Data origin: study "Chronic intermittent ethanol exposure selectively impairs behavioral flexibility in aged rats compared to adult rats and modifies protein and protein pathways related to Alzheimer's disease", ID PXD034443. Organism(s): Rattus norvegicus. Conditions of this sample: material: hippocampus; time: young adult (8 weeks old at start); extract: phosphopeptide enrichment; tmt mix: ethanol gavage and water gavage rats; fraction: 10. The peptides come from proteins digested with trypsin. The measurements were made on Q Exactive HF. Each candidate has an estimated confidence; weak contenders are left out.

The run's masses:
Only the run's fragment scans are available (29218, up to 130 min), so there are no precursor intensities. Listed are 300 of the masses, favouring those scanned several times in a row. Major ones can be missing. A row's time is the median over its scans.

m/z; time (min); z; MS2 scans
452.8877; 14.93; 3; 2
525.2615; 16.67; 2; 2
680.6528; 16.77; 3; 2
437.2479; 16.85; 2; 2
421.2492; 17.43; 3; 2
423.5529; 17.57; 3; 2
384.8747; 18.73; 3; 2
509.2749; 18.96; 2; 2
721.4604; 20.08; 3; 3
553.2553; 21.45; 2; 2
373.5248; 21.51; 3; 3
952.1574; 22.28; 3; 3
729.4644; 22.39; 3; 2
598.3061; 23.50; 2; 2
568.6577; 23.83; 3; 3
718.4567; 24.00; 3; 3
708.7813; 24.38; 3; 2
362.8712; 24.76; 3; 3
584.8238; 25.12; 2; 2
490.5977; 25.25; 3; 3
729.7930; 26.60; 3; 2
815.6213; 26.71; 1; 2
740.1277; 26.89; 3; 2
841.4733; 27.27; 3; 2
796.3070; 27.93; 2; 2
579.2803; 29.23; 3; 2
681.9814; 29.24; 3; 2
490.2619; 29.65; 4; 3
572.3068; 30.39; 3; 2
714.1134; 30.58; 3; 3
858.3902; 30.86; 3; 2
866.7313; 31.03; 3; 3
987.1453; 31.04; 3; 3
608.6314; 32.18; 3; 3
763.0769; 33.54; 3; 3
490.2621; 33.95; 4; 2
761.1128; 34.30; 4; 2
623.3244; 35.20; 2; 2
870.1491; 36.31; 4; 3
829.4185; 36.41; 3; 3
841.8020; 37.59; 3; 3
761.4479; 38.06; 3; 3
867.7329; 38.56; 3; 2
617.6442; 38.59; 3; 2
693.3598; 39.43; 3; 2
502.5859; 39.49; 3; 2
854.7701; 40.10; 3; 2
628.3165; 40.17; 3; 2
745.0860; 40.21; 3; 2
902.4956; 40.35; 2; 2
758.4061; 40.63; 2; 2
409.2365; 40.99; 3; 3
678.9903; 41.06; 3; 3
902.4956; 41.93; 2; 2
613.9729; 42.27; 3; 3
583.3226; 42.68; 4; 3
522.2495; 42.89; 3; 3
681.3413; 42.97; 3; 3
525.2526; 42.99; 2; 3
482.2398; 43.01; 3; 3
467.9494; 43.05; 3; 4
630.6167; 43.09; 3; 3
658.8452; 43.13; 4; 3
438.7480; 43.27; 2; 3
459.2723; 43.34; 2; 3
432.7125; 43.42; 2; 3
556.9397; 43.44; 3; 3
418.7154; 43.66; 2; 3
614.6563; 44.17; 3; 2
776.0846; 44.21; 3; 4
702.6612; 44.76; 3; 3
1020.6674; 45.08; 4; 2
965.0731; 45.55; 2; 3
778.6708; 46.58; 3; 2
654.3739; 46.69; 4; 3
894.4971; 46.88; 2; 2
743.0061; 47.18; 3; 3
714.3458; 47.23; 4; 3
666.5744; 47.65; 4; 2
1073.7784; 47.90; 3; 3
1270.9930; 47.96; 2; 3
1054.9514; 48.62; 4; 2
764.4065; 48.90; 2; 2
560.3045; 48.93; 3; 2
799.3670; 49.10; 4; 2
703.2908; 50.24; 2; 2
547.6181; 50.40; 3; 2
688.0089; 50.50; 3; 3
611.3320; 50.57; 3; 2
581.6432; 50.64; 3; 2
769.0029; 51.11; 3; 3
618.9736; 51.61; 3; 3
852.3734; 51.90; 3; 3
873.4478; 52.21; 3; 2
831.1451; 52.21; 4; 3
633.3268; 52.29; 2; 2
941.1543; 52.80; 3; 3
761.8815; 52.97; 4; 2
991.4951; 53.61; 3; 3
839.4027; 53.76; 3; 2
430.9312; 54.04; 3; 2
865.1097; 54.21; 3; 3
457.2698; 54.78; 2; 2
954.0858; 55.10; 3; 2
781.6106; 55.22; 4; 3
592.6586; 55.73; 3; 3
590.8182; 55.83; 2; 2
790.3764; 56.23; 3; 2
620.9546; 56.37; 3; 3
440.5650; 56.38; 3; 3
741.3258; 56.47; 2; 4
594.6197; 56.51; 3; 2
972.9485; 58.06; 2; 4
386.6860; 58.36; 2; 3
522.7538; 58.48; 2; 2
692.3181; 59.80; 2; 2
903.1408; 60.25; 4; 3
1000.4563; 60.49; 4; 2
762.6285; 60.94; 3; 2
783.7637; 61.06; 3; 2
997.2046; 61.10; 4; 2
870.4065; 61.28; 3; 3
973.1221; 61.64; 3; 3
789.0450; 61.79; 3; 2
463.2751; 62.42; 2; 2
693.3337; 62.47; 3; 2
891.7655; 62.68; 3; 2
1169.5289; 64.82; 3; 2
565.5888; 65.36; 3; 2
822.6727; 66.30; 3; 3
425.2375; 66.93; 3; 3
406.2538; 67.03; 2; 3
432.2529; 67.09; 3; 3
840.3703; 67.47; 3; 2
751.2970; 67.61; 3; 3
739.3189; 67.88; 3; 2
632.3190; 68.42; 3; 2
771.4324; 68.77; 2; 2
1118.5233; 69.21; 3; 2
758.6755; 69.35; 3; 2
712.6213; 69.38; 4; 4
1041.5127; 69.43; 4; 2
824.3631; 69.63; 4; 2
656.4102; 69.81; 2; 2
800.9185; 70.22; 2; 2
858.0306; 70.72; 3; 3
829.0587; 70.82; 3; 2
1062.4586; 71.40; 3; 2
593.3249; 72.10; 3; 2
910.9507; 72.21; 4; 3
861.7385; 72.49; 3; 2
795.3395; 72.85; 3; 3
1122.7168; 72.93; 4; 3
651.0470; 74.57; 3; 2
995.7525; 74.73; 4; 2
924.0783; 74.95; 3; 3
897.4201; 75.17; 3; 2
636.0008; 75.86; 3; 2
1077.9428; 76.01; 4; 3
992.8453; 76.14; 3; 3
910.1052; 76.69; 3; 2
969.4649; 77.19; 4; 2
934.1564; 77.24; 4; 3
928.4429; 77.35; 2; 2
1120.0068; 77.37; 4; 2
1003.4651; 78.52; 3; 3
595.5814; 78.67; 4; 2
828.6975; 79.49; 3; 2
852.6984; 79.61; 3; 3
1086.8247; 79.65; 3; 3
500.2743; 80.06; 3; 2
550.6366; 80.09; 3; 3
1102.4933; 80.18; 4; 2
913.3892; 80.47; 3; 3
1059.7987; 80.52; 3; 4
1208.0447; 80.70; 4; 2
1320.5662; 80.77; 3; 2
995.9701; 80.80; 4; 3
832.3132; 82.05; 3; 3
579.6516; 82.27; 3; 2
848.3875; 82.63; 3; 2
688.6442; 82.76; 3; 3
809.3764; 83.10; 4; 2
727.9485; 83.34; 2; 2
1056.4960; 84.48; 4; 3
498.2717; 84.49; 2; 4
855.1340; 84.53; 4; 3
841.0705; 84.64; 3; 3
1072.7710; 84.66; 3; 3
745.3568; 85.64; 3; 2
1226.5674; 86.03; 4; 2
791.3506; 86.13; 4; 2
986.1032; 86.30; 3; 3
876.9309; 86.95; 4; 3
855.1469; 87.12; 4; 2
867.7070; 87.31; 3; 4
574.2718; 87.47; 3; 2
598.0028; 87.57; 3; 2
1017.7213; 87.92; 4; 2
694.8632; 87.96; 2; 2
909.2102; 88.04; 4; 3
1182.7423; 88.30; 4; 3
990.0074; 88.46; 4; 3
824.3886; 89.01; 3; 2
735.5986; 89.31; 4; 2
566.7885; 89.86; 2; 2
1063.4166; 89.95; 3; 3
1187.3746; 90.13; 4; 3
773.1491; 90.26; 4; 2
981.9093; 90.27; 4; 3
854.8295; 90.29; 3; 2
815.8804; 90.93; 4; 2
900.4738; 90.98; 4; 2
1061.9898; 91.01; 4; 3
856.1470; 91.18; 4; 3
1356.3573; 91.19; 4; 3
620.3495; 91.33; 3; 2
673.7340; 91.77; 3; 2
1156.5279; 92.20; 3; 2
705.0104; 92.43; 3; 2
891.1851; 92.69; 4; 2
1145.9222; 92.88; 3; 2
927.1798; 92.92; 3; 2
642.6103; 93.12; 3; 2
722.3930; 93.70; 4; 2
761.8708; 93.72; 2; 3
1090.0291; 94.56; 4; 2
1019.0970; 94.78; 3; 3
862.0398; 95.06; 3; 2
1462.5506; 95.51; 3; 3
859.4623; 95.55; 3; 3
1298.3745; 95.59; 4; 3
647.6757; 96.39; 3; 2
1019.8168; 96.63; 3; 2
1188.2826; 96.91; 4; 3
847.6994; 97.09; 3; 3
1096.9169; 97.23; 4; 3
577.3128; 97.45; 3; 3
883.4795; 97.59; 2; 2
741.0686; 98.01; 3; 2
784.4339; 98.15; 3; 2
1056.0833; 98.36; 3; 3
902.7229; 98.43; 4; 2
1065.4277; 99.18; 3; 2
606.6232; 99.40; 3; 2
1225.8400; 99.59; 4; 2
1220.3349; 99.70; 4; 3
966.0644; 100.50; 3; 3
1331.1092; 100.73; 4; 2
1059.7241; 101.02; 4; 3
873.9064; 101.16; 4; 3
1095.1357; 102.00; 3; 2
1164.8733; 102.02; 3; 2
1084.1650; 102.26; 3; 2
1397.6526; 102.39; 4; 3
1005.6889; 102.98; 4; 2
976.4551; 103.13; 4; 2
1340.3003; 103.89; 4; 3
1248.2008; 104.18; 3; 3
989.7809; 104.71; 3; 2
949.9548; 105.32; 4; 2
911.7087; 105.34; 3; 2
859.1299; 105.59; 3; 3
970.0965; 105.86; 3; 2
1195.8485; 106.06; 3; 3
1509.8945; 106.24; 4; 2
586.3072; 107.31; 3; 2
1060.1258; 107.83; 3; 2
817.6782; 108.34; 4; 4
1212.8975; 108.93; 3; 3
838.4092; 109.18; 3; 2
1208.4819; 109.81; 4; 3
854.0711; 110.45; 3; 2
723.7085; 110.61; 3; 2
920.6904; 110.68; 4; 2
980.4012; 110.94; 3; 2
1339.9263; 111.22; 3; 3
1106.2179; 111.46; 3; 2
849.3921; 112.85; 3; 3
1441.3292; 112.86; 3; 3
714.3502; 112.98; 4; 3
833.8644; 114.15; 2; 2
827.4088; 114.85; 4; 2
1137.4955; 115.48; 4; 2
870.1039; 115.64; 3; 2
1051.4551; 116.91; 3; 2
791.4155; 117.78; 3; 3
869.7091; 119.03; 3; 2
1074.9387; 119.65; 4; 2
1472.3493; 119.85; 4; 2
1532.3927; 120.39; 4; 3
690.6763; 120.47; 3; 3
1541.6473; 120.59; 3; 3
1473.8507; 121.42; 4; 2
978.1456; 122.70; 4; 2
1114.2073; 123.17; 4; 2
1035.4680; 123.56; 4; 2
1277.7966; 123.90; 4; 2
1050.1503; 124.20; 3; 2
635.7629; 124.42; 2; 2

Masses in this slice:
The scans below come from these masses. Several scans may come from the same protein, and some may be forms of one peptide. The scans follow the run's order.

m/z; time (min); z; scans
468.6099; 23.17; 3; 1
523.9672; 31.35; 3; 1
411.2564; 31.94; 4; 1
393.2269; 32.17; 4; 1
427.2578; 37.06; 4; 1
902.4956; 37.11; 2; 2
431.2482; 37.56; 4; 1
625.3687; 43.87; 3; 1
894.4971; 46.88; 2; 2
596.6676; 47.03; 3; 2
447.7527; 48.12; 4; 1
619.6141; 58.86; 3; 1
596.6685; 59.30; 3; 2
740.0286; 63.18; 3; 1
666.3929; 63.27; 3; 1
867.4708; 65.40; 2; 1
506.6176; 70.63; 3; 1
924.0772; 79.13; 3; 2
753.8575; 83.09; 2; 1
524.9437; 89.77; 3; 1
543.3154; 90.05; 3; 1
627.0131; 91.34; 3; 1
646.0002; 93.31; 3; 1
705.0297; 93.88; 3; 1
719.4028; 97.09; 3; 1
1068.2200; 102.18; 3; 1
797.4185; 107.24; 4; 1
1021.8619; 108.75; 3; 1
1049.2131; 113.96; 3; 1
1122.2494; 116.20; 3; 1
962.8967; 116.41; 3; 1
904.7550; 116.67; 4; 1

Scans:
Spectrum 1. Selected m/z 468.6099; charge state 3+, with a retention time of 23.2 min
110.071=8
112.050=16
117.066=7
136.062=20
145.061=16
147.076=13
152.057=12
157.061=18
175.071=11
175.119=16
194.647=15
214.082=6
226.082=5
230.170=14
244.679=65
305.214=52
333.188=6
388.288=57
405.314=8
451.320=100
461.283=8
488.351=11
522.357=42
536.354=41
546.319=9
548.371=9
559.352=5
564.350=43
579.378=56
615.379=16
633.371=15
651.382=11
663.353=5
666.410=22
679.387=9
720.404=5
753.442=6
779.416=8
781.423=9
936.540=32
Ion assignments: 451.320 -> y1 +K(+304.21), 522.357 -> y2 +A, 579.378 -> y3 +G, 666.410 -> y4 +S, 753.442 -> y5 +S, 564.350 -> b2 +K(+304.21)M, 651.382 -> b3 +S, 633.371 -> b3-H2O, 720.404 -> b4-H2O, 405.314 -> a1, 536.354 -> a2, 117.066 -> SG-CO internal, 145.061 -> SG internal, 147.076 -> SS-CO internal, 157.061 -> SS-H2O internal, 175.071 -> SS internal, 305.214 -> whole tag
Candidate peptides:
1) K(+304.21)MSSSGAK(+304.21) (confidence 0.80)
2) (+304.21)-KMSSSGAK(+304.21) (confidence 0.20)

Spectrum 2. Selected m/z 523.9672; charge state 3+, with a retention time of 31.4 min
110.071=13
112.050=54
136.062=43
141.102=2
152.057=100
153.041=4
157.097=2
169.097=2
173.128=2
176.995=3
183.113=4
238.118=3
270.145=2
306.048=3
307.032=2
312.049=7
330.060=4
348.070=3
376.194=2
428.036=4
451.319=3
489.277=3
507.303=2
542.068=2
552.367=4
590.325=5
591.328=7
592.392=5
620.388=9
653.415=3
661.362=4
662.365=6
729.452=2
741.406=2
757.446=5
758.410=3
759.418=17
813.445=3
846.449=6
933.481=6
Ion assignments: 451.319 -> y1 +K(+304.21), 552.367 -> y2 +T, 653.415 -> y3 +T, 813.445 -> y4 +C(+57.02), 507.303 -> b5, 620.388 -> b6 +L, 757.446 -> b7 +H, 933.481 -> y5-NH3, 592.392 -> a6, 729.452 -> a7, 110.071 -> imm(H)
Candidate peptides:
1) RPPGVLHC(+57.02)TTK(+304.21) (confidence 0.90)

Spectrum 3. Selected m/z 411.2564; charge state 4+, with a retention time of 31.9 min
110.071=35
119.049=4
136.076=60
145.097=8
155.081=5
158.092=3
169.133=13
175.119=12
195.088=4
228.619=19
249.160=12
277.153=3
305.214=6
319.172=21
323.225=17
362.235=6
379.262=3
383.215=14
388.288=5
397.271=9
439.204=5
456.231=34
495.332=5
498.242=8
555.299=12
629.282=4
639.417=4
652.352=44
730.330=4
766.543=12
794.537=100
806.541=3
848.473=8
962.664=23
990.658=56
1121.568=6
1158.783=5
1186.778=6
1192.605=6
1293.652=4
Ion assignments: 175.119 -> y1 +R, 319.172 -> y3 +GS, 456.231 -> y4 +H, 228.619 -> y4²⁺, 555.299 -> y5 +V, 652.352 -> y6 +P, 848.473 -> y8 +PV, 362.235 -> b1 +(+304.21)-G, 794.537 -> b2 +K(+304.21), 990.658 -> b4 +PV, 1186.778 -> b6 +PV, 158.092 -> y1-NH3, 439.204 -> y4-NH3, 766.543 -> a2, 962.664 -> a4, 1158.783 -> a6, 195.088 -> HG internal, 110.071 -> imm(H), 305.214 -> whole tag
Candidate peptides:
1) (+304.21)-GK(+304.21)PVPVHGSR (confidence 0.99)
Probable second peptide in the scan: (+304.21)-YLATASTMDHAR, 4+, precursor 410.96. Ions: 383.215 -> y3, 498.242 -> y4, 629.282 -> y5, 730.330 -> y6

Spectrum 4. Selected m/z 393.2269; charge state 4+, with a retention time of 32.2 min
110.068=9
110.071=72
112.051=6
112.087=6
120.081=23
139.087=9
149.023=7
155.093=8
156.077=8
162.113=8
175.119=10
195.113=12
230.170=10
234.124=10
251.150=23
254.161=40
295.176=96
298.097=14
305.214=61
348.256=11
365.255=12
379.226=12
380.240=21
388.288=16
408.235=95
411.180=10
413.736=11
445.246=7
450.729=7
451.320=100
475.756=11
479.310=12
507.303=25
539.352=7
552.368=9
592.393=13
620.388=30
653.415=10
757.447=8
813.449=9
Same neutral mass as scan 2, at another charge. The peaks in common include scan 2's b5, b6, b7, y1, y2, y3 and y4.
Ion assignments: 451.320 -> y1 +K(+304.21), 552.368 -> y2 +T, 653.415 -> y3 +T, 813.449 -> y4 +C(+57.02), 475.756 -> y5²⁺ +H, 254.161 -> b2 +RP, 408.235 -> b4 +PG, 507.303 -> b5 +V, 620.388 -> b6 +L, 757.447 -> b7 +H, 379.226 -> b7²⁺, 450.729 -> b8-NH3²⁺, 380.240 -> a4, 479.310 -> a5, 592.393 -> a6, 195.113 -> PP internal, 251.150 -> LH internal, 298.097 -> HC(+57.02) internal, 411.180 -> LHC(+57.02) internal, 110.071 -> imm(H), 112.087 -> imm(R-NH3), 305.214 -> whole tag
Candidate peptides:
1) RPPGVLHC(+57.02)TTK(+304.21) (confidence 0.99)

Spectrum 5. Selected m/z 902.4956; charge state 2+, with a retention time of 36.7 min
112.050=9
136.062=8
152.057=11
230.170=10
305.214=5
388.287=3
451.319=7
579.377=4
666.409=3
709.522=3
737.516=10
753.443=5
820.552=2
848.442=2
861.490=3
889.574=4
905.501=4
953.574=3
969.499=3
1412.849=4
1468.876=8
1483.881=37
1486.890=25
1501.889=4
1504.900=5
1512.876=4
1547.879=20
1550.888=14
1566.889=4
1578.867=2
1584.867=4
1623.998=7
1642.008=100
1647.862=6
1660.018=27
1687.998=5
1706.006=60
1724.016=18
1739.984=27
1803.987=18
Ion assignments: 451.319 -> y1 +K(+304.21), 579.377 -> y3 +GA, 666.409 -> y4 +S, 753.443 -> y5 +S, 737.516 -> b1 +(+304.21)-K(+304.21), 969.499 -> y7-H3PO4, 820.552 -> b2-CH4SO, 953.574 -> b3-H3PO4, 709.522 -> a1, 1803.987 -> precursor, 305.214 -> whole tag
Candidate peptides:
1) (+304.21)-K(+304.21)M(+15.99)S(+79.97)SSGAK(+304.21) (confidence 0.90)

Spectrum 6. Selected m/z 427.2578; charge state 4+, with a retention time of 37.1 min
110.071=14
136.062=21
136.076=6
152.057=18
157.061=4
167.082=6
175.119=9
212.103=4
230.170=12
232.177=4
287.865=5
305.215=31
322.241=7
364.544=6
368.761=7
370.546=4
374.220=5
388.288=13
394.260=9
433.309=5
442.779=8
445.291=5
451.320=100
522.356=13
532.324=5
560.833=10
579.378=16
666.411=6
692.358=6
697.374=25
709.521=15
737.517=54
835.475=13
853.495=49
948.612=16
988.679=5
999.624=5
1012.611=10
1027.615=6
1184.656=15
Ion assignments: 451.320 -> y1 +K(+304.21), 522.356 -> y2 +A, 579.378 -> y3 +G, 666.411 -> y4 +S, 737.517 -> b1 +(+304.21)-K(+304.21), 442.779 -> b2²⁺ +M(+15.99), 1184.656 -> b6, 433.309 -> y1-H2O, 709.521 -> a1, 305.215 -> whole tag
Candidate peptides:
1) (+304.21)-K(+304.21)M(+15.99)SS(-18.01)SGAK(+304.21) (confidence 0.45)
2) (+304.21)-K(+304.21)M(+15.99)S(-18.01)SSGAK(+304.21) (confidence 0.45)

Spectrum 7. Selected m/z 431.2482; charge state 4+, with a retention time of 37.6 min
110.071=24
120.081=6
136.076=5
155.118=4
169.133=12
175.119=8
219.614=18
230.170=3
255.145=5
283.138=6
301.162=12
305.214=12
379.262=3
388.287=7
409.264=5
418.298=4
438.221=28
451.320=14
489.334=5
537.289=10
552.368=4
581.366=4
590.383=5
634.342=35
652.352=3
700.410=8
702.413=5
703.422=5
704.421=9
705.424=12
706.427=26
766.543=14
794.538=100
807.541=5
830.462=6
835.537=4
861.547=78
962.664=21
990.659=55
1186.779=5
Compared with scan 3, the neutral mass is about 79.97 Da heavier. Recurring here: that scan's b2, b4, b6 and y1.
Ion assignments: 175.119 -> y1 +R, 794.538 -> b2 +(+304.21)-GK(+304.21), 990.659 -> b4 +PV, 1186.779 -> b6 +PV, 301.162 -> y3-H3PO4, 438.221 -> y4-H3PO4, 219.614 -> y4-H3PO4²⁺, 537.289 -> y5-H3PO4, 634.342 -> y6-H3PO4, 830.462 -> y8-H3PO4, 766.543 -> a2, 962.664 -> a4, 110.071 -> imm(H), 305.214 -> whole tag
Candidate peptides:
1) (+304.21)-GK(+304.21)PVPVHGS(+79.97)R (confidence 0.99)

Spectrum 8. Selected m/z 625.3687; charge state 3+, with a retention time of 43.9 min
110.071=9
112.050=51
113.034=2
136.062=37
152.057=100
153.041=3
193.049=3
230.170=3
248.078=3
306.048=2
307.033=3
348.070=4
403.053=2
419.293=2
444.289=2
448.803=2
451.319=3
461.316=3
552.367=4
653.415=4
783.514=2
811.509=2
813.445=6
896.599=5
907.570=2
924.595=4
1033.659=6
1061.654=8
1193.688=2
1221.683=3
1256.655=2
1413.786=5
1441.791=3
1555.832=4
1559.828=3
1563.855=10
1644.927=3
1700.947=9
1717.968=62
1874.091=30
Against scan 2, this peptide measures about 304.20 Da heavier. The peaks in common include that scan's y1, y2, y3 and y4. Shifted by that mass: scan 2's b5 to 811.509, b6 to 924.595, b7 to 1061.654.
Ion assignments: 451.319 -> y1 +K(+304.21), 552.367 -> y2 +T, 653.415 -> y3 +T, 813.445 -> y4 +C(+57.02), 1413.786 -> y10, 461.316 -> b1 +(+304.21)-R, 811.509 -> b5, 924.595 -> b6 +L, 1061.654 -> b7 +H, 1221.683 -> b8 +C(+57.02), 907.570 -> b6-NH3, 783.514 -> a5, 896.599 -> a6, 1033.659 -> a7, 1193.688 -> a8, 1874.091 -> precursor, 110.071 -> imm(H)
Candidate peptides:
1) (+304.21)-RPPGVLHC(+57.02)TTK(+304.21) (confidence 0.90)

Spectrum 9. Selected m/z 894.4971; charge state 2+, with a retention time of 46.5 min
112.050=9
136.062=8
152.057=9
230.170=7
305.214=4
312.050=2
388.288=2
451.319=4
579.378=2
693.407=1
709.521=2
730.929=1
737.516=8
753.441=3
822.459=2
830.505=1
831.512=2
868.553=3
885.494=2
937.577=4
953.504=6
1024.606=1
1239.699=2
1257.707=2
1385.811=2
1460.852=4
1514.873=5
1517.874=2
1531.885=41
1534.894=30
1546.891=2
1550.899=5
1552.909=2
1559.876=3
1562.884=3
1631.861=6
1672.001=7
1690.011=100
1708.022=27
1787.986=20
Relative to scan 5, the neutral mass is about 16.00 Da lighter. The peaks in common include that scan's b1, y1, y3 and y5.
Ion assignments: 451.319 -> y1 +K(+304.21), 579.378 -> y3 +GA, 753.441 -> y5 +SS, 737.516 -> b1 +(+304.21)-K(+304.21), 868.553 -> b2 +M, 822.459 -> y6-H3PO4, 953.504 -> y7-H3PO4, 937.577 -> b3-H3PO4, 1024.606 -> b4-H3PO4, 1239.699 -> b7-H3PO4, 709.521 -> a1, 885.494 -> precursor-H2O²⁺, 1787.986 -> precursor, 305.214 -> whole tag
Candidate peptides:
1) (+304.21)-K(+304.21)MS(+79.97)SSGAK(+304.21) (confidence 0.90)

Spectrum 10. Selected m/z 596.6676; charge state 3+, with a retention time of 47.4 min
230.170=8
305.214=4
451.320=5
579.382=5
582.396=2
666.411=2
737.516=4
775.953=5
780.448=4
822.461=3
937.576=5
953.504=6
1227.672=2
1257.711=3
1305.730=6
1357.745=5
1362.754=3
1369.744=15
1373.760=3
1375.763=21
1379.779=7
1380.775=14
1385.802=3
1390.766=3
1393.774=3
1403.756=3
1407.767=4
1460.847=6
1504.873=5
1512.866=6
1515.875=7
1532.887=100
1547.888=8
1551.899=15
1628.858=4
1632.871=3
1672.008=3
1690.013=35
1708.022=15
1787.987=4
The same neutral mass as scan 9, in a different charge state. The peaks in common include scan 9's b1, y1 and y3.
Ion assignments: 451.320 -> y1 +K(+304.21), 579.382 -> y3 +GA, 666.411 -> y4 +S, 737.516 -> b1 +(+304.21)-K(+304.21), 822.461 -> y6-H3PO4, 953.504 -> y7-H3PO4, 937.576 -> b3-H3PO4, 1787.987 -> precursor, 305.214 -> whole tag
Candidate peptides:
1) (+304.21)-K(+304.21)MS(+79.97)SSGAK(+304.21) (confidence 0.55)
2) (+304.21)-K(+304.21)MSS(+79.97)SGAK(+304.21) (confidence 0.30)

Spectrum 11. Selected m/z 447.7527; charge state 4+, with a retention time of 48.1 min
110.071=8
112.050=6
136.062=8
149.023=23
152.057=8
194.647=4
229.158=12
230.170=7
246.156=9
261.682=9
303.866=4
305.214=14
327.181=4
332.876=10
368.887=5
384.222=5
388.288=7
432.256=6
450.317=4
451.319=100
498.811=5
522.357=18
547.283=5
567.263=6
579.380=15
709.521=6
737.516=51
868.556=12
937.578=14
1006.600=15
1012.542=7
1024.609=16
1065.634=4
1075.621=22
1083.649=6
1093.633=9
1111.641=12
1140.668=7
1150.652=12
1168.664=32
Ion assignments: 451.319 -> y1 +K(+304.21), 522.357 -> y2 +A, 261.682 -> y2²⁺, 579.380 -> y3 +G, 737.516 -> b1 +(+304.21)-K(+304.21), 868.556 -> b2 +M, 937.578 -> b3-H3PO4, 1024.609 -> b4-H3PO4, 1111.641 -> b5-H3PO4, 1168.664 -> b6-H3PO4, 709.521 -> a1, 305.214 -> whole tag
Candidate peptides:
1) (+304.21)-K(+304.21)MS(+79.97)SSGAK(+304.21) (confidence 0.45)
2) (+304.21)-K(+304.21)MSSS(+79.97)GAK(+304.21) (confidence 0.25)
3) (+304.21)-K(+304.21)MSS(+79.97)SGAK(+304.21) (confidence 0.25)

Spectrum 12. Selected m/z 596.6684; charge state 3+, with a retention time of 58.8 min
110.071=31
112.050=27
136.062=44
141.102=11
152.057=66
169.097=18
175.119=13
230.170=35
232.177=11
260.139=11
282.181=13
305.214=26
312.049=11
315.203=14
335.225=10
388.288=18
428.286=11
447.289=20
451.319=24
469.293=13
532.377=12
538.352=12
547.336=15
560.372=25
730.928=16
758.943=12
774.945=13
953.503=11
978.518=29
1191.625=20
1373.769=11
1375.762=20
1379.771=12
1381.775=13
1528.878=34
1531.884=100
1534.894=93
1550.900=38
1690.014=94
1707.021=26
Ion assignments: 451.319 -> y1 +K(+304.21), 953.503 -> y7-H3PO4, 469.293 -> b3-H3PO4²⁺, 1191.625 -> b5-H2O, 305.214 -> whole tag
Candidate peptides:
1) (+304.21)-K(+304.21)MS(+79.97)SSGAK(+304.21) (confidence 0.80)
2) (+304.21)-K(+304.21)MSSS(+79.97)GAK(+304.21) (confidence 0.05)

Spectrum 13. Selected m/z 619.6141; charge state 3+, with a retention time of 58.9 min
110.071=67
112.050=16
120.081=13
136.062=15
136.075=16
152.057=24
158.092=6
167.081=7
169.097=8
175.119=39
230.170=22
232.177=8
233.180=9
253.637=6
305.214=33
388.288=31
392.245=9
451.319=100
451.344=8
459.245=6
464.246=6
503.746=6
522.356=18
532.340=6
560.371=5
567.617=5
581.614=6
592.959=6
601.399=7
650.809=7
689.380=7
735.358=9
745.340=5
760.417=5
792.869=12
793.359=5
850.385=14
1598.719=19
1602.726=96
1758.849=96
Ion assignments: 175.119 -> y1 +R, 459.245 -> y3 +FH, 735.358 -> y5 +FE, 850.385 -> y6 +D, 503.746 -> y7²⁺ +R, 392.245 -> b1 +(+304.21)-S, 158.092 -> y1-NH3, 650.809 -> b8-H3PO4²⁺, 792.869 -> b10-H3PO4²⁺, 110.071 -> imm(H), 120.081 -> imm(F), 136.075 -> imm(Y), 305.214 -> whole tag
Candidate peptides:
1) (+304.21)-SYS(+79.97)ERDFEFHR (confidence 0.80)
2) (+304.21)-S(+79.97)YSERDFEFHR (confidence 0.15)

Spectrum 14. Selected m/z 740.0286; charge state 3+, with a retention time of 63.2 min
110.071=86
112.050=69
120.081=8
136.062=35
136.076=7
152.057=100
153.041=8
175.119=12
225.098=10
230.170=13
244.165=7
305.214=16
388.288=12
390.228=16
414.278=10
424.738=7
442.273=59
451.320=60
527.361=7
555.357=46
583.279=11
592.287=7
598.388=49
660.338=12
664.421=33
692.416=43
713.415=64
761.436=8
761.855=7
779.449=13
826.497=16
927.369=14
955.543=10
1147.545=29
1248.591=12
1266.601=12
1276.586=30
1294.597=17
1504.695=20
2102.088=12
Ion assignments: 451.320 -> y1 +K(+304.21), 598.388 -> y2 +F, 713.415 -> y3 +D, 826.497 -> y4 +I, 955.543 -> y5 +E, 442.273 -> b1 +(+304.21)-H, 555.357 -> b2 +I, 692.416 -> b3 +H, 779.449 -> b4 +S, 390.228 -> b4²⁺, 761.436 -> b4-H2O, 424.738 -> b5-H3PO4²⁺, 583.279 -> b8-H3PO4²⁺, 1294.597 -> b9-H3PO4, 761.855 -> b11-H3PO4²⁺, 414.278 -> a1, 527.361 -> a2, 664.421 -> a3, 225.098 -> HS internal, 110.071 -> imm(H), 120.081 -> imm(F), 305.214 -> whole tag
Candidate peptides:
1) (+304.21)-HIHSS(+79.97)SDDEIDFK(+304.21) (confidence 0.90)
2) (+304.21)-HIHSSS(+79.97)DDEIDFK(+304.21) (confidence 0.10)

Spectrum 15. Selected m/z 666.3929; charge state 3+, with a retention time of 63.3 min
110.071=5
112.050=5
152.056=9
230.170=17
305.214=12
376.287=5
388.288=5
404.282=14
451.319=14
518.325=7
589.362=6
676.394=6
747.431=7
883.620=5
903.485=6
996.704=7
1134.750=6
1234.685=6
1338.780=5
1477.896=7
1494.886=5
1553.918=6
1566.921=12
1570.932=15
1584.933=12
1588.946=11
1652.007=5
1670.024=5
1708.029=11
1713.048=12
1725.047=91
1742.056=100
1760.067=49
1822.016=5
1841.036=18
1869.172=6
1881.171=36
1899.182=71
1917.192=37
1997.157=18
Ion assignments: 451.319 -> y1 +K(+304.21), 883.620 -> y2 +K(+304.21), 996.704 -> y3 +L, 404.282 -> b1 +(+304.21)-V, 518.325 -> b2 +N, 589.362 -> b3 +A, 676.394 -> b4 +S, 747.431 -> b5 +A, 903.485 -> b7-H3PO4, 376.287 -> a1, 1997.157 -> precursor, 305.214 -> whole tag
Candidate peptides:
1) (+304.21)-VNASASS(+79.97)LK(+304.21)K(+304.21) (confidence 0.50)
2) (+304.21)-VNASAS(+79.97)SLK(+304.21)K(+304.21) (confidence 0.35)

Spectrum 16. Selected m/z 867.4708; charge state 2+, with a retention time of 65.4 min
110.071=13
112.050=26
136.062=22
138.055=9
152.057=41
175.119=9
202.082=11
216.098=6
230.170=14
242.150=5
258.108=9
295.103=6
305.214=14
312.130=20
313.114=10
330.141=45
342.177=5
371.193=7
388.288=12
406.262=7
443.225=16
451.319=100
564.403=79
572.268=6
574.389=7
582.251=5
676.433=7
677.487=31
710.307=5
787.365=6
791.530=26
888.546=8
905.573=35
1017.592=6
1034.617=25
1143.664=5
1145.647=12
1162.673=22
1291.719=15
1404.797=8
Ion assignments: 451.319 -> y1 +K(+304.21), 564.403 -> y2 +L, 677.487 -> y3 +L, 791.530 -> y4 +N, 905.573 -> y5 +N, 1034.617 -> y6 +E, 1162.673 -> y7 +Q, 1291.719 -> y8 +E, 1404.797 -> y9 +L, 202.082 -> b2 +NS, 330.141 -> b3 +Q, 443.225 -> b4 +L, 572.268 -> b5 +E, 888.546 -> y5-NH3, 1017.592 -> y6-NH3, 1145.647 -> y7-NH3, 312.130 -> b3-H2O, 313.114 -> b3-NH3, 216.098 -> SQ internal, 242.150 -> QL internal, 258.108 -> EQ internal, 342.177 -> NNL internal, 371.193 -> QLE internal, 305.214 -> whole tag
Candidate peptides:
1) NSQLEQENNLLK(+304.21) (confidence 0.99)

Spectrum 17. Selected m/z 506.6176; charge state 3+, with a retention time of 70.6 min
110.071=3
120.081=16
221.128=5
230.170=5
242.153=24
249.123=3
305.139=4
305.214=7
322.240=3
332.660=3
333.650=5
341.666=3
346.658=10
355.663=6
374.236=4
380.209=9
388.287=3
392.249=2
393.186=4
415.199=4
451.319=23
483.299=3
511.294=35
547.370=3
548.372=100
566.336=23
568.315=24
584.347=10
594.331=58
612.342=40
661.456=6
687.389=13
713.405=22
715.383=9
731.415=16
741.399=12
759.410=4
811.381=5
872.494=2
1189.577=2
Ion assignments: 451.319 -> y1 +K(+304.21), 548.372 -> y2 +P, 661.456 -> y3 +L, 305.139 -> b2²⁺ +(+304.21)-S(+79.97)H, 355.663 -> b3²⁺ +T, 511.294 -> b2-H3PO4, 612.342 -> b3-H3PO4, 346.658 -> b3-H2O²⁺, 759.410 -> b4-H3PO4, 380.209 -> b4-H3PO4²⁺, 872.494 -> b5-H3PO4, 221.128 -> TF-CO internal, 249.123 -> TF internal, 110.071 -> imm(H), 120.081 -> imm(F), 305.214 -> whole tag
Candidate peptides:
1) (+304.21)-S(+79.97)HTFLPK(+304.21) (confidence 0.80)
2) (+304.21)-SHT(+79.97)FLPK(+304.21) (confidence 0.20)

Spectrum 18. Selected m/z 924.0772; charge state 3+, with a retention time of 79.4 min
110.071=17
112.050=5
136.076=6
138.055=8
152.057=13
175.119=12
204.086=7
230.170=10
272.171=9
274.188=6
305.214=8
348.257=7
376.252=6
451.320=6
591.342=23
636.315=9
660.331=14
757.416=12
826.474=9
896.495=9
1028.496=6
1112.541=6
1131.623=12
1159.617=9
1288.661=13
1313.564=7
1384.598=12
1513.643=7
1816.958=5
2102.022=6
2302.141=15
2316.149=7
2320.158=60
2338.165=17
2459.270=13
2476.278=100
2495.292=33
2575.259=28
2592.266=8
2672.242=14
Ion assignments: -
Candidate peptides: no confident match

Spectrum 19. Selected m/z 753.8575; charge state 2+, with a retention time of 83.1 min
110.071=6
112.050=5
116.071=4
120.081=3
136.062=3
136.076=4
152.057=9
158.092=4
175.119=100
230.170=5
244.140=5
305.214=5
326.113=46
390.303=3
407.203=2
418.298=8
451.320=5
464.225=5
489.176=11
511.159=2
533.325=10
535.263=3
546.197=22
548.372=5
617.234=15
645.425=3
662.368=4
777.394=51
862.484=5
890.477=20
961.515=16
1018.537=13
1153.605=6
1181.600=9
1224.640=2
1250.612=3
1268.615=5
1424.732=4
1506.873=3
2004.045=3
Ion assignments: 175.119 -> y1 +R, 326.113 -> y2 +C(+47.98), 489.176 -> y3 +Y, 546.197 -> y4 +G, 617.234 -> y5 +A, 418.298 -> b1 +(+304.21)-L, 533.325 -> b2 +D, 662.368 -> b3 +E, 777.394 -> b4 +D, 890.477 -> b5 +L, 961.515 -> b6 +A, 1018.537 -> b7 +G, 1181.600 -> b8 +Y, 158.092 -> y1-NH3, 390.303 -> a1, 862.484 -> a5, 1153.605 -> a8, 136.076 -> imm(Y), 305.214 -> whole tag
Candidate peptides:
1) (+304.21)-LDEDLAGYC(+47.98)R (confidence 0.90)

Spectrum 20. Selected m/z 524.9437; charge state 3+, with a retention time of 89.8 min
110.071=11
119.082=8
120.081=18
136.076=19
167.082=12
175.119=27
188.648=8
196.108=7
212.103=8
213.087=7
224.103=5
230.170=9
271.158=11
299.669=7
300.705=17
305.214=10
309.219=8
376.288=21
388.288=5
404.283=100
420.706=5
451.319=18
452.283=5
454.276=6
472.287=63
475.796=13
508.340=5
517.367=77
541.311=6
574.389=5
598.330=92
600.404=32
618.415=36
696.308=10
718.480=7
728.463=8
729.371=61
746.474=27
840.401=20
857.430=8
Ion assignments: 175.119 -> y1 +R, 472.287 -> y4 +PSI, 696.308 -> y6 +GS(+79.97), 404.283 -> b1 +(+304.21)-V, 517.367 -> b2 +L, 618.415 -> b3 +T, 746.474 -> b4 +Q, 454.276 -> y4-H2O, 541.311 -> y5-H3PO4, 271.158 -> y5-H3PO4²⁺, 598.330 -> y6-H3PO4, 299.669 -> y6-H3PO4²⁺, 729.371 -> y7-H3PO4, 857.430 -> y8-H3PO4, 600.404 -> b3-H2O, 728.463 -> b4-H2O, 376.288 -> a1, 718.480 -> a4, 305.214 -> whole tag
Candidate peptides:
1) (+304.21)-VLTQMGS(+79.97)PSIR (confidence 0.99)

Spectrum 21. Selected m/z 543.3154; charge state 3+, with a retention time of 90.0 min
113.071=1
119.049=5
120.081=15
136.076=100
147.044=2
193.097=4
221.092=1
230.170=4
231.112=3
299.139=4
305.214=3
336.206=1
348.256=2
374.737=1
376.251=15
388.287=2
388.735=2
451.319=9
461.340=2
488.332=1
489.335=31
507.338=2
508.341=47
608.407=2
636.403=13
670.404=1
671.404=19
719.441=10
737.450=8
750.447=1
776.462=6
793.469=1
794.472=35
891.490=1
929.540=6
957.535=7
Ion assignments: 451.319 -> y1 +K(+304.21), 508.341 -> y2 +G, 671.404 -> y3 +Y, 336.206 -> y3²⁺, 891.490 -> y5 +GY, 376.251 -> b1 +(+304.21)-A, 489.335 -> b2 +I, 636.403 -> b3 +F, 737.450 -> b4 +T, 794.472 -> b5 +G, 957.535 -> b6 +Y, 719.441 -> b4-H2O, 776.462 -> b5-H2O, 348.256 -> a1, 461.340 -> a2, 608.407 -> a3, 929.540 -> a6, 193.097 -> GY-CO internal, 221.092 -> GY internal, 120.081 -> imm(F), 136.076 -> imm(Y), 305.214 -> whole tag
Candidate peptides:
1) (+304.21)-AIFTGYYGK(+304.21) (confidence 0.99)

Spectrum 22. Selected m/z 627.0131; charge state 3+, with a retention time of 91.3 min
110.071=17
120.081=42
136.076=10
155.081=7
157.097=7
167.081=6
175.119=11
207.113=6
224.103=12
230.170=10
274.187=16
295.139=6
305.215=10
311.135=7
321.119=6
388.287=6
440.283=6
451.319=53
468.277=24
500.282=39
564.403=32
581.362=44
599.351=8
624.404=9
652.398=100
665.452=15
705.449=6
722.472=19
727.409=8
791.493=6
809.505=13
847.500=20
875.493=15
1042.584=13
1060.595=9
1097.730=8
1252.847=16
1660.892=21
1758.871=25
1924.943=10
Ion assignments: 451.319 -> y1 +K(+304.21), 564.403 -> y2 +L, 665.452 -> y3 +T, 722.472 -> y4 +G, 809.505 -> y5 +S, 468.277 -> b1 +(+304.21)-Y, 581.362 -> b2 +L, 652.398 -> b3 +A, 705.449 -> y4-NH3, 791.493 -> y5-H2O, 875.493 -> b6-H3PO4, 440.283 -> a1, 624.404 -> a3, 155.081 -> GP internal, 136.076 -> imm(Y), 305.215 -> whole tag
Candidate peptides:
1) (+304.21)-YLAPS(+79.97)GPSGTLK(+304.21) (confidence 0.98)

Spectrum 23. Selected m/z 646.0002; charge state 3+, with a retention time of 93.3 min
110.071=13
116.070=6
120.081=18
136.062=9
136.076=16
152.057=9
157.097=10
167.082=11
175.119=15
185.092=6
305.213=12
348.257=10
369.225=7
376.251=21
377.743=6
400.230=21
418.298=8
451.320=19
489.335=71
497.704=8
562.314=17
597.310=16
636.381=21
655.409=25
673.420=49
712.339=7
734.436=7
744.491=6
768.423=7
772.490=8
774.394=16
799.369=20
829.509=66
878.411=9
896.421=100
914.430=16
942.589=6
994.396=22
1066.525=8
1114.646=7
Ion assignments: 175.119 -> y1 +R, 400.230 -> y3 +PQ, 994.396 -> y8, 497.704 -> y8²⁺, 376.251 -> b1 +(+304.21)-A, 489.335 -> b2 +L, 673.420 -> b4 +PS, 772.490 -> b5 +V, 829.509 -> b6 +G, 942.589 -> b7 +L, 597.310 -> y5-H3PO4, 712.339 -> y6-H3PO4, 799.369 -> y7-H3PO4, 896.421 -> y8-H3PO4, 1066.525 -> y10-H3PO4, 655.409 -> b4-H2O, 348.257 -> a1, 744.491 -> a5, 157.097 -> VG internal, 167.082 -> PS-H2O internal, 185.092 -> PS internal, 305.213 -> whole tag
Candidate peptides:
1) (+304.21)-ALPSVGLPSDQS(+79.97)PQR (confidence 0.99)

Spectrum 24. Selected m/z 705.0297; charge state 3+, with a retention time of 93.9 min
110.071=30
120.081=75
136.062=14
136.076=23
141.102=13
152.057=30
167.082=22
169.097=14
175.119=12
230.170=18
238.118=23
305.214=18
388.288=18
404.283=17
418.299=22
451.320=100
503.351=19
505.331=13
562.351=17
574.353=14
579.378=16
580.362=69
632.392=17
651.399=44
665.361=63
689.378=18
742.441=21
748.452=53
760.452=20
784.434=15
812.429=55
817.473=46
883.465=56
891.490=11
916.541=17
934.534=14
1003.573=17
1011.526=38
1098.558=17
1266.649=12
Ion assignments: 451.320 -> y1 +K(+304.21), 580.362 -> y2 +E, 651.399 -> y3 +A, 748.452 -> y4 +P, 418.299 -> b1 +(+304.21)-L, 505.331 -> b2 +S, 665.361 -> b3 +C(+57.02), 812.429 -> b4 +F, 883.465 -> b5 +A, 1011.526 -> b6 +Q, 1098.558 -> b7 +S, 562.351 -> y2-H2O, 817.473 -> y5-H3PO4, 916.541 -> y6-H3PO4, 1003.573 -> y7-H3PO4, 1266.649 -> b9-H3PO4, 784.434 -> a4, 141.102 -> PA-CO internal, 169.097 -> PA internal, 120.081 -> imm(F), 305.214 -> whole tag
Candidate peptides:
1) (+304.21)-LSC(+57.02)FAQSVS(+79.97)PAEK(+304.21) picked at isotope +1 (confidence 0.99)

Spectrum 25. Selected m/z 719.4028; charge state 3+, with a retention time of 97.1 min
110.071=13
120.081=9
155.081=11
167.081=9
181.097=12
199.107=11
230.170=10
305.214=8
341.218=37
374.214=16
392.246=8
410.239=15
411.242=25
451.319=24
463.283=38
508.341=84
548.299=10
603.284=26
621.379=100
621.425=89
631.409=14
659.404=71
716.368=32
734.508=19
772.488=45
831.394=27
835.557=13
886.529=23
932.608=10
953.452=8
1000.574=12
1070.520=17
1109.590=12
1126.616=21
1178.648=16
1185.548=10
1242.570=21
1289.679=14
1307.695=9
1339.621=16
Ion assignments: 451.319 -> y1 +K(+304.21), 508.341 -> y2 +G, 621.425 -> y3 +L, 734.508 -> y4 +I, 835.557 -> y5 +T, 932.608 -> y6 +P, 392.246 -> b1 +(+304.21)-S, 463.283 -> b2 +A, 659.404 -> b4 +PV, 772.488 -> b5 +I, 886.529 -> b6 +N, 1000.574 -> b7 +N, 1126.616 -> b9-H3PO4, 631.409 -> a4, 181.097 -> PT-H2O internal, 199.107 -> PT internal, 305.214 -> whole tag
Candidate peptides:
1) (+304.21)-SAPVINNGS(+79.97)PTILGK(+304.21) (confidence 0.99)

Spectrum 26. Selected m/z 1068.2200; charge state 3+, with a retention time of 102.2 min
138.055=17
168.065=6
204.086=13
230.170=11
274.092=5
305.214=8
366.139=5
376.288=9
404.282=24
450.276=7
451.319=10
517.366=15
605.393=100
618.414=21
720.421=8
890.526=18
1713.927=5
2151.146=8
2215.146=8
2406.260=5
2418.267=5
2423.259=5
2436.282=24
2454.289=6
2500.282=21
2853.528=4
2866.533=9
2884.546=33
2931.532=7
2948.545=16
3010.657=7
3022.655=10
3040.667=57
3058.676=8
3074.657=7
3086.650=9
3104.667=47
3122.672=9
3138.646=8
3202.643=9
Ion assignments: 451.319 -> y1 +K(+304.21), 605.393 -> y3 +PG, 720.421 -> y4 +D, 890.526 -> y6 +GL, 404.282 -> b1 +(+304.21)-V, 517.366 -> b2 +L, 618.414 -> b3 +T, 1713.927 -> b13-H3PO4, 2215.146 -> b17-H3PO4, 2500.282 -> b20-H3PO4, 376.288 -> a1, 3202.643 -> precursor, 305.214 -> whole tag
Candidate peptides:
1) (+304.21)-VLTPT(+79.97)QVM(+15.99)NRPSSISWDGLDPGK(+304.21) (confidence 0.40)
2) (+304.21)-VLTPTQVM(+15.99)NRPSS(+79.97)ISWDGLDPGK(+304.21) (confidence 0.20)
3) (+304.21)-VLTPTQVM(+15.99)NRPSSIS(+79.97)WDGLDPGK(+304.21) (confidence 0.20)
4) (+304.21)-VLTPTQVM(+15.99)NRPS(+79.97)SISWDGLDPGK(+304.21) (confidence 0.10)

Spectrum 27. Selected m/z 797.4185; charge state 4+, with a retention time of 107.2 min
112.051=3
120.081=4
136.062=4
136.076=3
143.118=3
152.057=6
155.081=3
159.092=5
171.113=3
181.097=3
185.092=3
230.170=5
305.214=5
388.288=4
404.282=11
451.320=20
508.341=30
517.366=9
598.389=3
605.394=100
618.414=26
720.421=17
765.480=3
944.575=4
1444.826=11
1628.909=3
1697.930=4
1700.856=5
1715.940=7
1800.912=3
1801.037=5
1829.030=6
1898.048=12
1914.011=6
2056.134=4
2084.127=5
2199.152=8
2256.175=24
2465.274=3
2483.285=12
Ion assignments: 451.320 -> y1 +K(+304.21), 508.341 -> y2 +G, 605.394 -> y3 +P, 720.421 -> y4 +D, 404.282 -> b1 +(+304.21)-V, 517.366 -> b2 +L, 618.414 -> b3 +T, 944.575 -> b6 +PTQ, 1444.826 -> b10, 1628.909 -> b12 +PS, 1715.940 -> b13 +S, 1829.030 -> b14 +I, 1697.930 -> b13-H2O, 1898.048 -> b15-H3PO4, 2084.127 -> b16-H3PO4, 2199.152 -> b17-H3PO4, 2256.175 -> b18-H3PO4, 1801.037 -> a14, 143.118 -> GL-CO internal, 155.081 -> PG internal, 171.113 -> GL internal, 185.092 -> PS internal, 159.092 -> imm(W), 305.214 -> whole tag
Candidate peptides:
1) (+304.21)-VLTPTQVMNRPSSIS(+79.97)WDGLDPGK(+304.21) (confidence 0.90)
2) (+304.21)-VLTPTQVMNRPSS(+79.97)ISWDGLDPGK(+304.21) (confidence 0.10)

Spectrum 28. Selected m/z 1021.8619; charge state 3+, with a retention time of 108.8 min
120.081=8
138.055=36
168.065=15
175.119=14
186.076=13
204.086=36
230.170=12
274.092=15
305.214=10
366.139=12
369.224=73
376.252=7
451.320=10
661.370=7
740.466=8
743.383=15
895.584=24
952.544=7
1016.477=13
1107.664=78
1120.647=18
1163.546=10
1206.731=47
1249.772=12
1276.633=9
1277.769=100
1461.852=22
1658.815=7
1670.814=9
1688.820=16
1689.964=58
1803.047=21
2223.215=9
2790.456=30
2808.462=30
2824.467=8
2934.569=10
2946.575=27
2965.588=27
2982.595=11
Ion assignments: -
Candidate peptides: none found

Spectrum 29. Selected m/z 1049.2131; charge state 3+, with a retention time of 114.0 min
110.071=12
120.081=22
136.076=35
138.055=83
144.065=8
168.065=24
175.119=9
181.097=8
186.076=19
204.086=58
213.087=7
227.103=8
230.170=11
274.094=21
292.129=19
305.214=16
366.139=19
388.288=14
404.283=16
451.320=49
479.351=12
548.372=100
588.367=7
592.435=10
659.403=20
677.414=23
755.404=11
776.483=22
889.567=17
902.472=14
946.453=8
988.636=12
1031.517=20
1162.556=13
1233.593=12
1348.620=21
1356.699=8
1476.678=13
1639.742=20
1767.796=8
Ion assignments: 451.320 -> y1 +K(+304.21), 548.372 -> y2 +P, 677.414 -> y3 +E, 776.483 -> y4 +V, 889.567 -> y5 +L, 988.636 -> y6 +V, 755.404 -> b6, 902.472 -> b7 +F, 1031.517 -> b8 +E, 1162.556 -> b9 +M, 1233.593 -> b10 +A, 1348.620 -> b11 +D, 1476.678 -> b12 +Q, 1639.742 -> b13 +Y, 1767.796 -> b14 +Q, 659.403 -> y3-H2O, 227.103 -> EP internal, 292.129 -> QY internal, 120.081 -> imm(F), 136.076 -> imm(Y), 305.214 -> whole tag
Candidate peptides:
1) ERLDQLFEMADQYQYQVVLVEPK(+304.21) (confidence 0.99)

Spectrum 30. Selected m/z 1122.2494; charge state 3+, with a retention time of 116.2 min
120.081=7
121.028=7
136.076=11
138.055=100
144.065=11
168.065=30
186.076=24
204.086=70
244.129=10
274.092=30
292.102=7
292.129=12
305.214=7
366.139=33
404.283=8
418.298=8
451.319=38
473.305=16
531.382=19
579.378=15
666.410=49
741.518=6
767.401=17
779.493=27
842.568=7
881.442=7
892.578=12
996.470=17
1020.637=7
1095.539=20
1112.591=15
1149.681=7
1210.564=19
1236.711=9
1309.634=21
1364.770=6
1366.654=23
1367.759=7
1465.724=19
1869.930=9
Ion assignments: 451.319 -> y1 +K(+304.21), 579.378 -> y2 +Q, 666.410 -> y3 +S, 779.493 -> y4 +L, 892.578 -> y5 +L, 1020.637 -> y6 +Q, 1149.681 -> y7 +E, 1236.711 -> y8 +S, 1364.770 -> y9 +Q, 404.283 -> b1 +(+304.21)-V, 767.401 -> b4 +S(+79.97)PV, 881.442 -> b5 +N, 996.470 -> b6 +D, 1095.539 -> b7 +V, 1210.564 -> b8 +D, 1309.634 -> b9 +V, 1366.654 -> b10 +G, 1465.724 -> b11 +V, 1869.930 -> b14 +YQL, 473.305 -> b2-H3PO4, 1112.591 -> b8-H3PO4, 1367.759 -> b11-H3PO4, 292.129 -> YQ internal, 136.076 -> imm(Y), 305.214 -> whole tag
Candidate peptides:
1) (+304.21)-VS(+79.97)PVNDVDVGVYQLMQSEQLLSQK(+304.21) (confidence 0.99)

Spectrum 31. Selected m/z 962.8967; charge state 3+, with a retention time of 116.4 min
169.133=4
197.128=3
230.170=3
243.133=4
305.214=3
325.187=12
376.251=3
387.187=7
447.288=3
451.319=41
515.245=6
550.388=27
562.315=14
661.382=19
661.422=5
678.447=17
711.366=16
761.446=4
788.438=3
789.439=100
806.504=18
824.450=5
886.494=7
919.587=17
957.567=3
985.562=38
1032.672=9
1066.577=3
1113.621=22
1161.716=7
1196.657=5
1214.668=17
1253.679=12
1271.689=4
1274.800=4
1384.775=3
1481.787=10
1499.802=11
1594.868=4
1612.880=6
Ion assignments: 451.319 -> y1 +K(+304.21), 550.388 -> y2 +V, 678.447 -> y3 +Q, 806.504 -> y4 +Q, 919.587 -> y5 +L, 1032.672 -> y6 +I, 1161.716 -> y7 +E, 1274.800 -> y8 +L, 376.251 -> b1 +(+304.21)-A, 447.288 -> b2 +A, 562.315 -> b3 +D, 661.382 -> b4 +V, 789.439 -> b5 +Q, 886.494 -> b6 +P, 985.562 -> b7 +V, 1113.621 -> b8 +Q, 1214.668 -> b9 +T, 1271.689 -> b10 +G, 1384.775 -> b11 +L, 1499.802 -> b12 +D, 1612.880 -> b13 +L, 661.422 -> y3-NH3, 1196.657 -> b9-H2O, 1253.679 -> b10-H2O, 1481.787 -> b12-H2O, 1594.868 -> b13-H2O, 761.446 -> a5, 957.567 -> a7, 169.133 -> PV-CO internal, 197.128 -> PV internal, 243.133 -> LE internal, 325.187 -> VQP internal, 387.187 -> TGLD internal, 305.214 -> whole tag
Candidate peptides:
1) (+304.21)-AADVQPVQTGLDLLEILQQVK(+304.21) (confidence 0.99)

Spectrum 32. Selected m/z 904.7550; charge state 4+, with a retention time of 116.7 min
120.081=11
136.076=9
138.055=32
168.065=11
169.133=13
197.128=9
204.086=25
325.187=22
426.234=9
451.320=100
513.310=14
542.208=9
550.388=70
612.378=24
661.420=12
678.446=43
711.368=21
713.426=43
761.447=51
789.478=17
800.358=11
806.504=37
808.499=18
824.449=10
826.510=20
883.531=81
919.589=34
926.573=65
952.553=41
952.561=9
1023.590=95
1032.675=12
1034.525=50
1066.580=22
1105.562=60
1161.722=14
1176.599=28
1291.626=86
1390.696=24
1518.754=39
Compared with scan 31, the neutral mass is about 729.32 Da heavier. The peaks in common include that scan's y1, y2, y3, y4, y5, y6 and y7. Shifted by that mass: that scan's b1 to 1105.562 (b8 here), b2 to 1176.599 (b9 here), b3 to 1291.626 (b10 here), b4 to 1390.696 (b11 here), b5 to 1518.754 (b12 here).
Ion assignments: 451.320 -> y1 +K(+304.21), 550.388 -> y2 +V, 678.446 -> y3 +Q, 806.504 -> y4 +Q, 919.589 -> y5 +L, 1032.675 -> y6 +I, 1161.722 -> y7 +E, 808.499 -> y11²⁺, 513.310 -> b2 +(+304.21)-AH, 612.378 -> b3 +V, 713.426 -> b4 +T, 826.510 -> b5 +L, 883.531 -> b6 +G, 1034.525 -> b7 +C(+47.98), 1105.562 -> b8 +A, 1176.599 -> b9 +A, 1291.626 -> b10 +D, 1390.696 -> b11 +V, 1518.754 -> b12 +Q, 661.420 -> y3-NH3, 789.478 -> y4-NH3, 169.133 -> PV-CO internal, 197.128 -> PV internal, 325.187 -> VQP internal, 426.234 -> PVQT internal
Candidate peptides:
1) (+304.21)-AHVTLGC(+47.98)AADVQPVQTGLDLLEILQQVK(+304.21) (confidence 0.90)

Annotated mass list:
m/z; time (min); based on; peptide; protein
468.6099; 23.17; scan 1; K(+304.21)MSSSGAK(+304.21) (site uncertain); Cnp
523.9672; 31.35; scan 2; RPPGVLHC(+57.02)TTK(+304.21); Cnp
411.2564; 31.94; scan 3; (+304.21)-GK(+304.21)PVPVHGSR; Cnp
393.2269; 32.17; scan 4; RPPGVLHC(+57.02)TTK(+304.21); Cnp
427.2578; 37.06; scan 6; (+304.21)-K(+304.21)M(+15.99)SS(-18.01)SGAK(+304.21) (site uncertain); Cnp
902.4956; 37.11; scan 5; (+304.21)-K(+304.21)M(+15.99)S(+79.97)SSGAK(+304.21); Cnp
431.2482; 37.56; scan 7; (+304.21)-GK(+304.21)PVPVHGS(+79.97)R; Cnp
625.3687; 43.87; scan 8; (+304.21)-RPPGVLHC(+57.02)TTK(+304.21); Cnp
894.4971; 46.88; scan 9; (+304.21)-K(+304.21)MS(+79.97)SSGAK(+304.21); Cnp
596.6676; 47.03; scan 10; (+304.21)-K(+304.21)MS(+79.97)SSGAK(+304.21) (site uncertain); Cnp
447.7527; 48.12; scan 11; (+304.21)-K(+304.21)MS(+79.97)SSGAK(+304.21) (site uncertain); Cnp
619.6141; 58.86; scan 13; (+304.21)-SYS(+79.97)ERDFEFHR (site uncertain); Slc4a3
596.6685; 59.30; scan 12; (+304.21)-K(+304.21)MS(+79.97)SSGAK(+304.21) (site uncertain); Cnp
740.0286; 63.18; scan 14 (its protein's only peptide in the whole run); (+304.21)-HIHSS(+79.97)SDDEIDFK(+304.21) (site uncertain); Ppp6r3 (rests on one peptide)
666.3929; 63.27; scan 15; (+304.21)-VNASASS(+79.97)LK(+304.21)K(+304.21) (site uncertain); Fscn1
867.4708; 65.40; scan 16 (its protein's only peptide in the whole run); NSQLEQENNLLK(+304.21); Tsc22d1 (rests on one peptide)
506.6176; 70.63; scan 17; (+304.21)-S(+79.97)HTFLPK(+304.21) (site uncertain); Cnp
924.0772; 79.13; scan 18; not assigned; -
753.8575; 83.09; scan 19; (+304.21)-LDEDLAGYC(+47.98)R; Cnp
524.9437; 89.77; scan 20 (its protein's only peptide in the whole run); (+304.21)-VLTQMGS(+79.97)PSIR; Smad3 (rests on one peptide)
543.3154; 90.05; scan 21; (+304.21)-AIFTGYYGK(+304.21); Cnp
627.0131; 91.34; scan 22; (+304.21)-YLAPS(+79.97)GPSGTLK(+304.21); Fscn1
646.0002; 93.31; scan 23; (+304.21)-ALPSVGLPSDQS(+79.97)PQR; Slc4a3
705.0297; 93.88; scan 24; (+304.21)-LSC(+57.02)FAQSVS(+79.97)PAEK(+304.21) picked at isotope +1; Fscn1
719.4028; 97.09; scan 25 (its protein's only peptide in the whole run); (+304.21)-SAPVINNGS(+79.97)PTILGK(+304.21); Mta1 (rests on one peptide)
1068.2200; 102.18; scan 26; (+304.21)-VLTPT(+79.97)QVM(+15.99)NRPSSISWDGLDPGK(+304.21) (site uncertain); Pebp1
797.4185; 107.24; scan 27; (+304.21)-VLTPTQVMNRPSSIS(+79.97)WDGLDPGK(+304.21) (site uncertain); Pebp1
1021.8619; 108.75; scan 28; not assigned; -
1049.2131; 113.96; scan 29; ERLDQLFEMADQYQYQVVLVEPK(+304.21); Cnp
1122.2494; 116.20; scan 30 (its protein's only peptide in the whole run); (+304.21)-VS(+79.97)PVNDVDVGVYQLMQSEQLLSQK(+304.21); Chmp7 (rests on one peptide)
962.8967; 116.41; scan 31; (+304.21)-AADVQPVQTGLDLLEILQQVK(+304.21); Cnp
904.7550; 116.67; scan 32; (+304.21)-AHVTLGC(+47.98)AADVQPVQTGLDLLEILQQVK(+304.21); Cnp

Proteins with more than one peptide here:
- Scans 1, 2, 3, 4, 5, 6, 7, 8, 9, 10, 11, 12, 17, 19, 21, 29, 31 and 32: 9 peptides of 2',3'-cyclic-nucleotide 3'-phosphodiesterase (Cnp, P13233). These scans cover residues 9-15, 20-27, 103-112, 128-150, 244-254, 328-355 and 391-409 of its 420 residues.
- Scans 13 and 23: 2 peptides of Anion exchange protein 3 (Slc4a3, P23348). These scans cover residues 65-75 and 187-201 of its 1227 residues.
- Scans 15, 22 and 24: 3 peptides of Fascin (Fscn1, P85845). These scans cover residues 33-42, 119-131 and 230-241 of its 493 residues.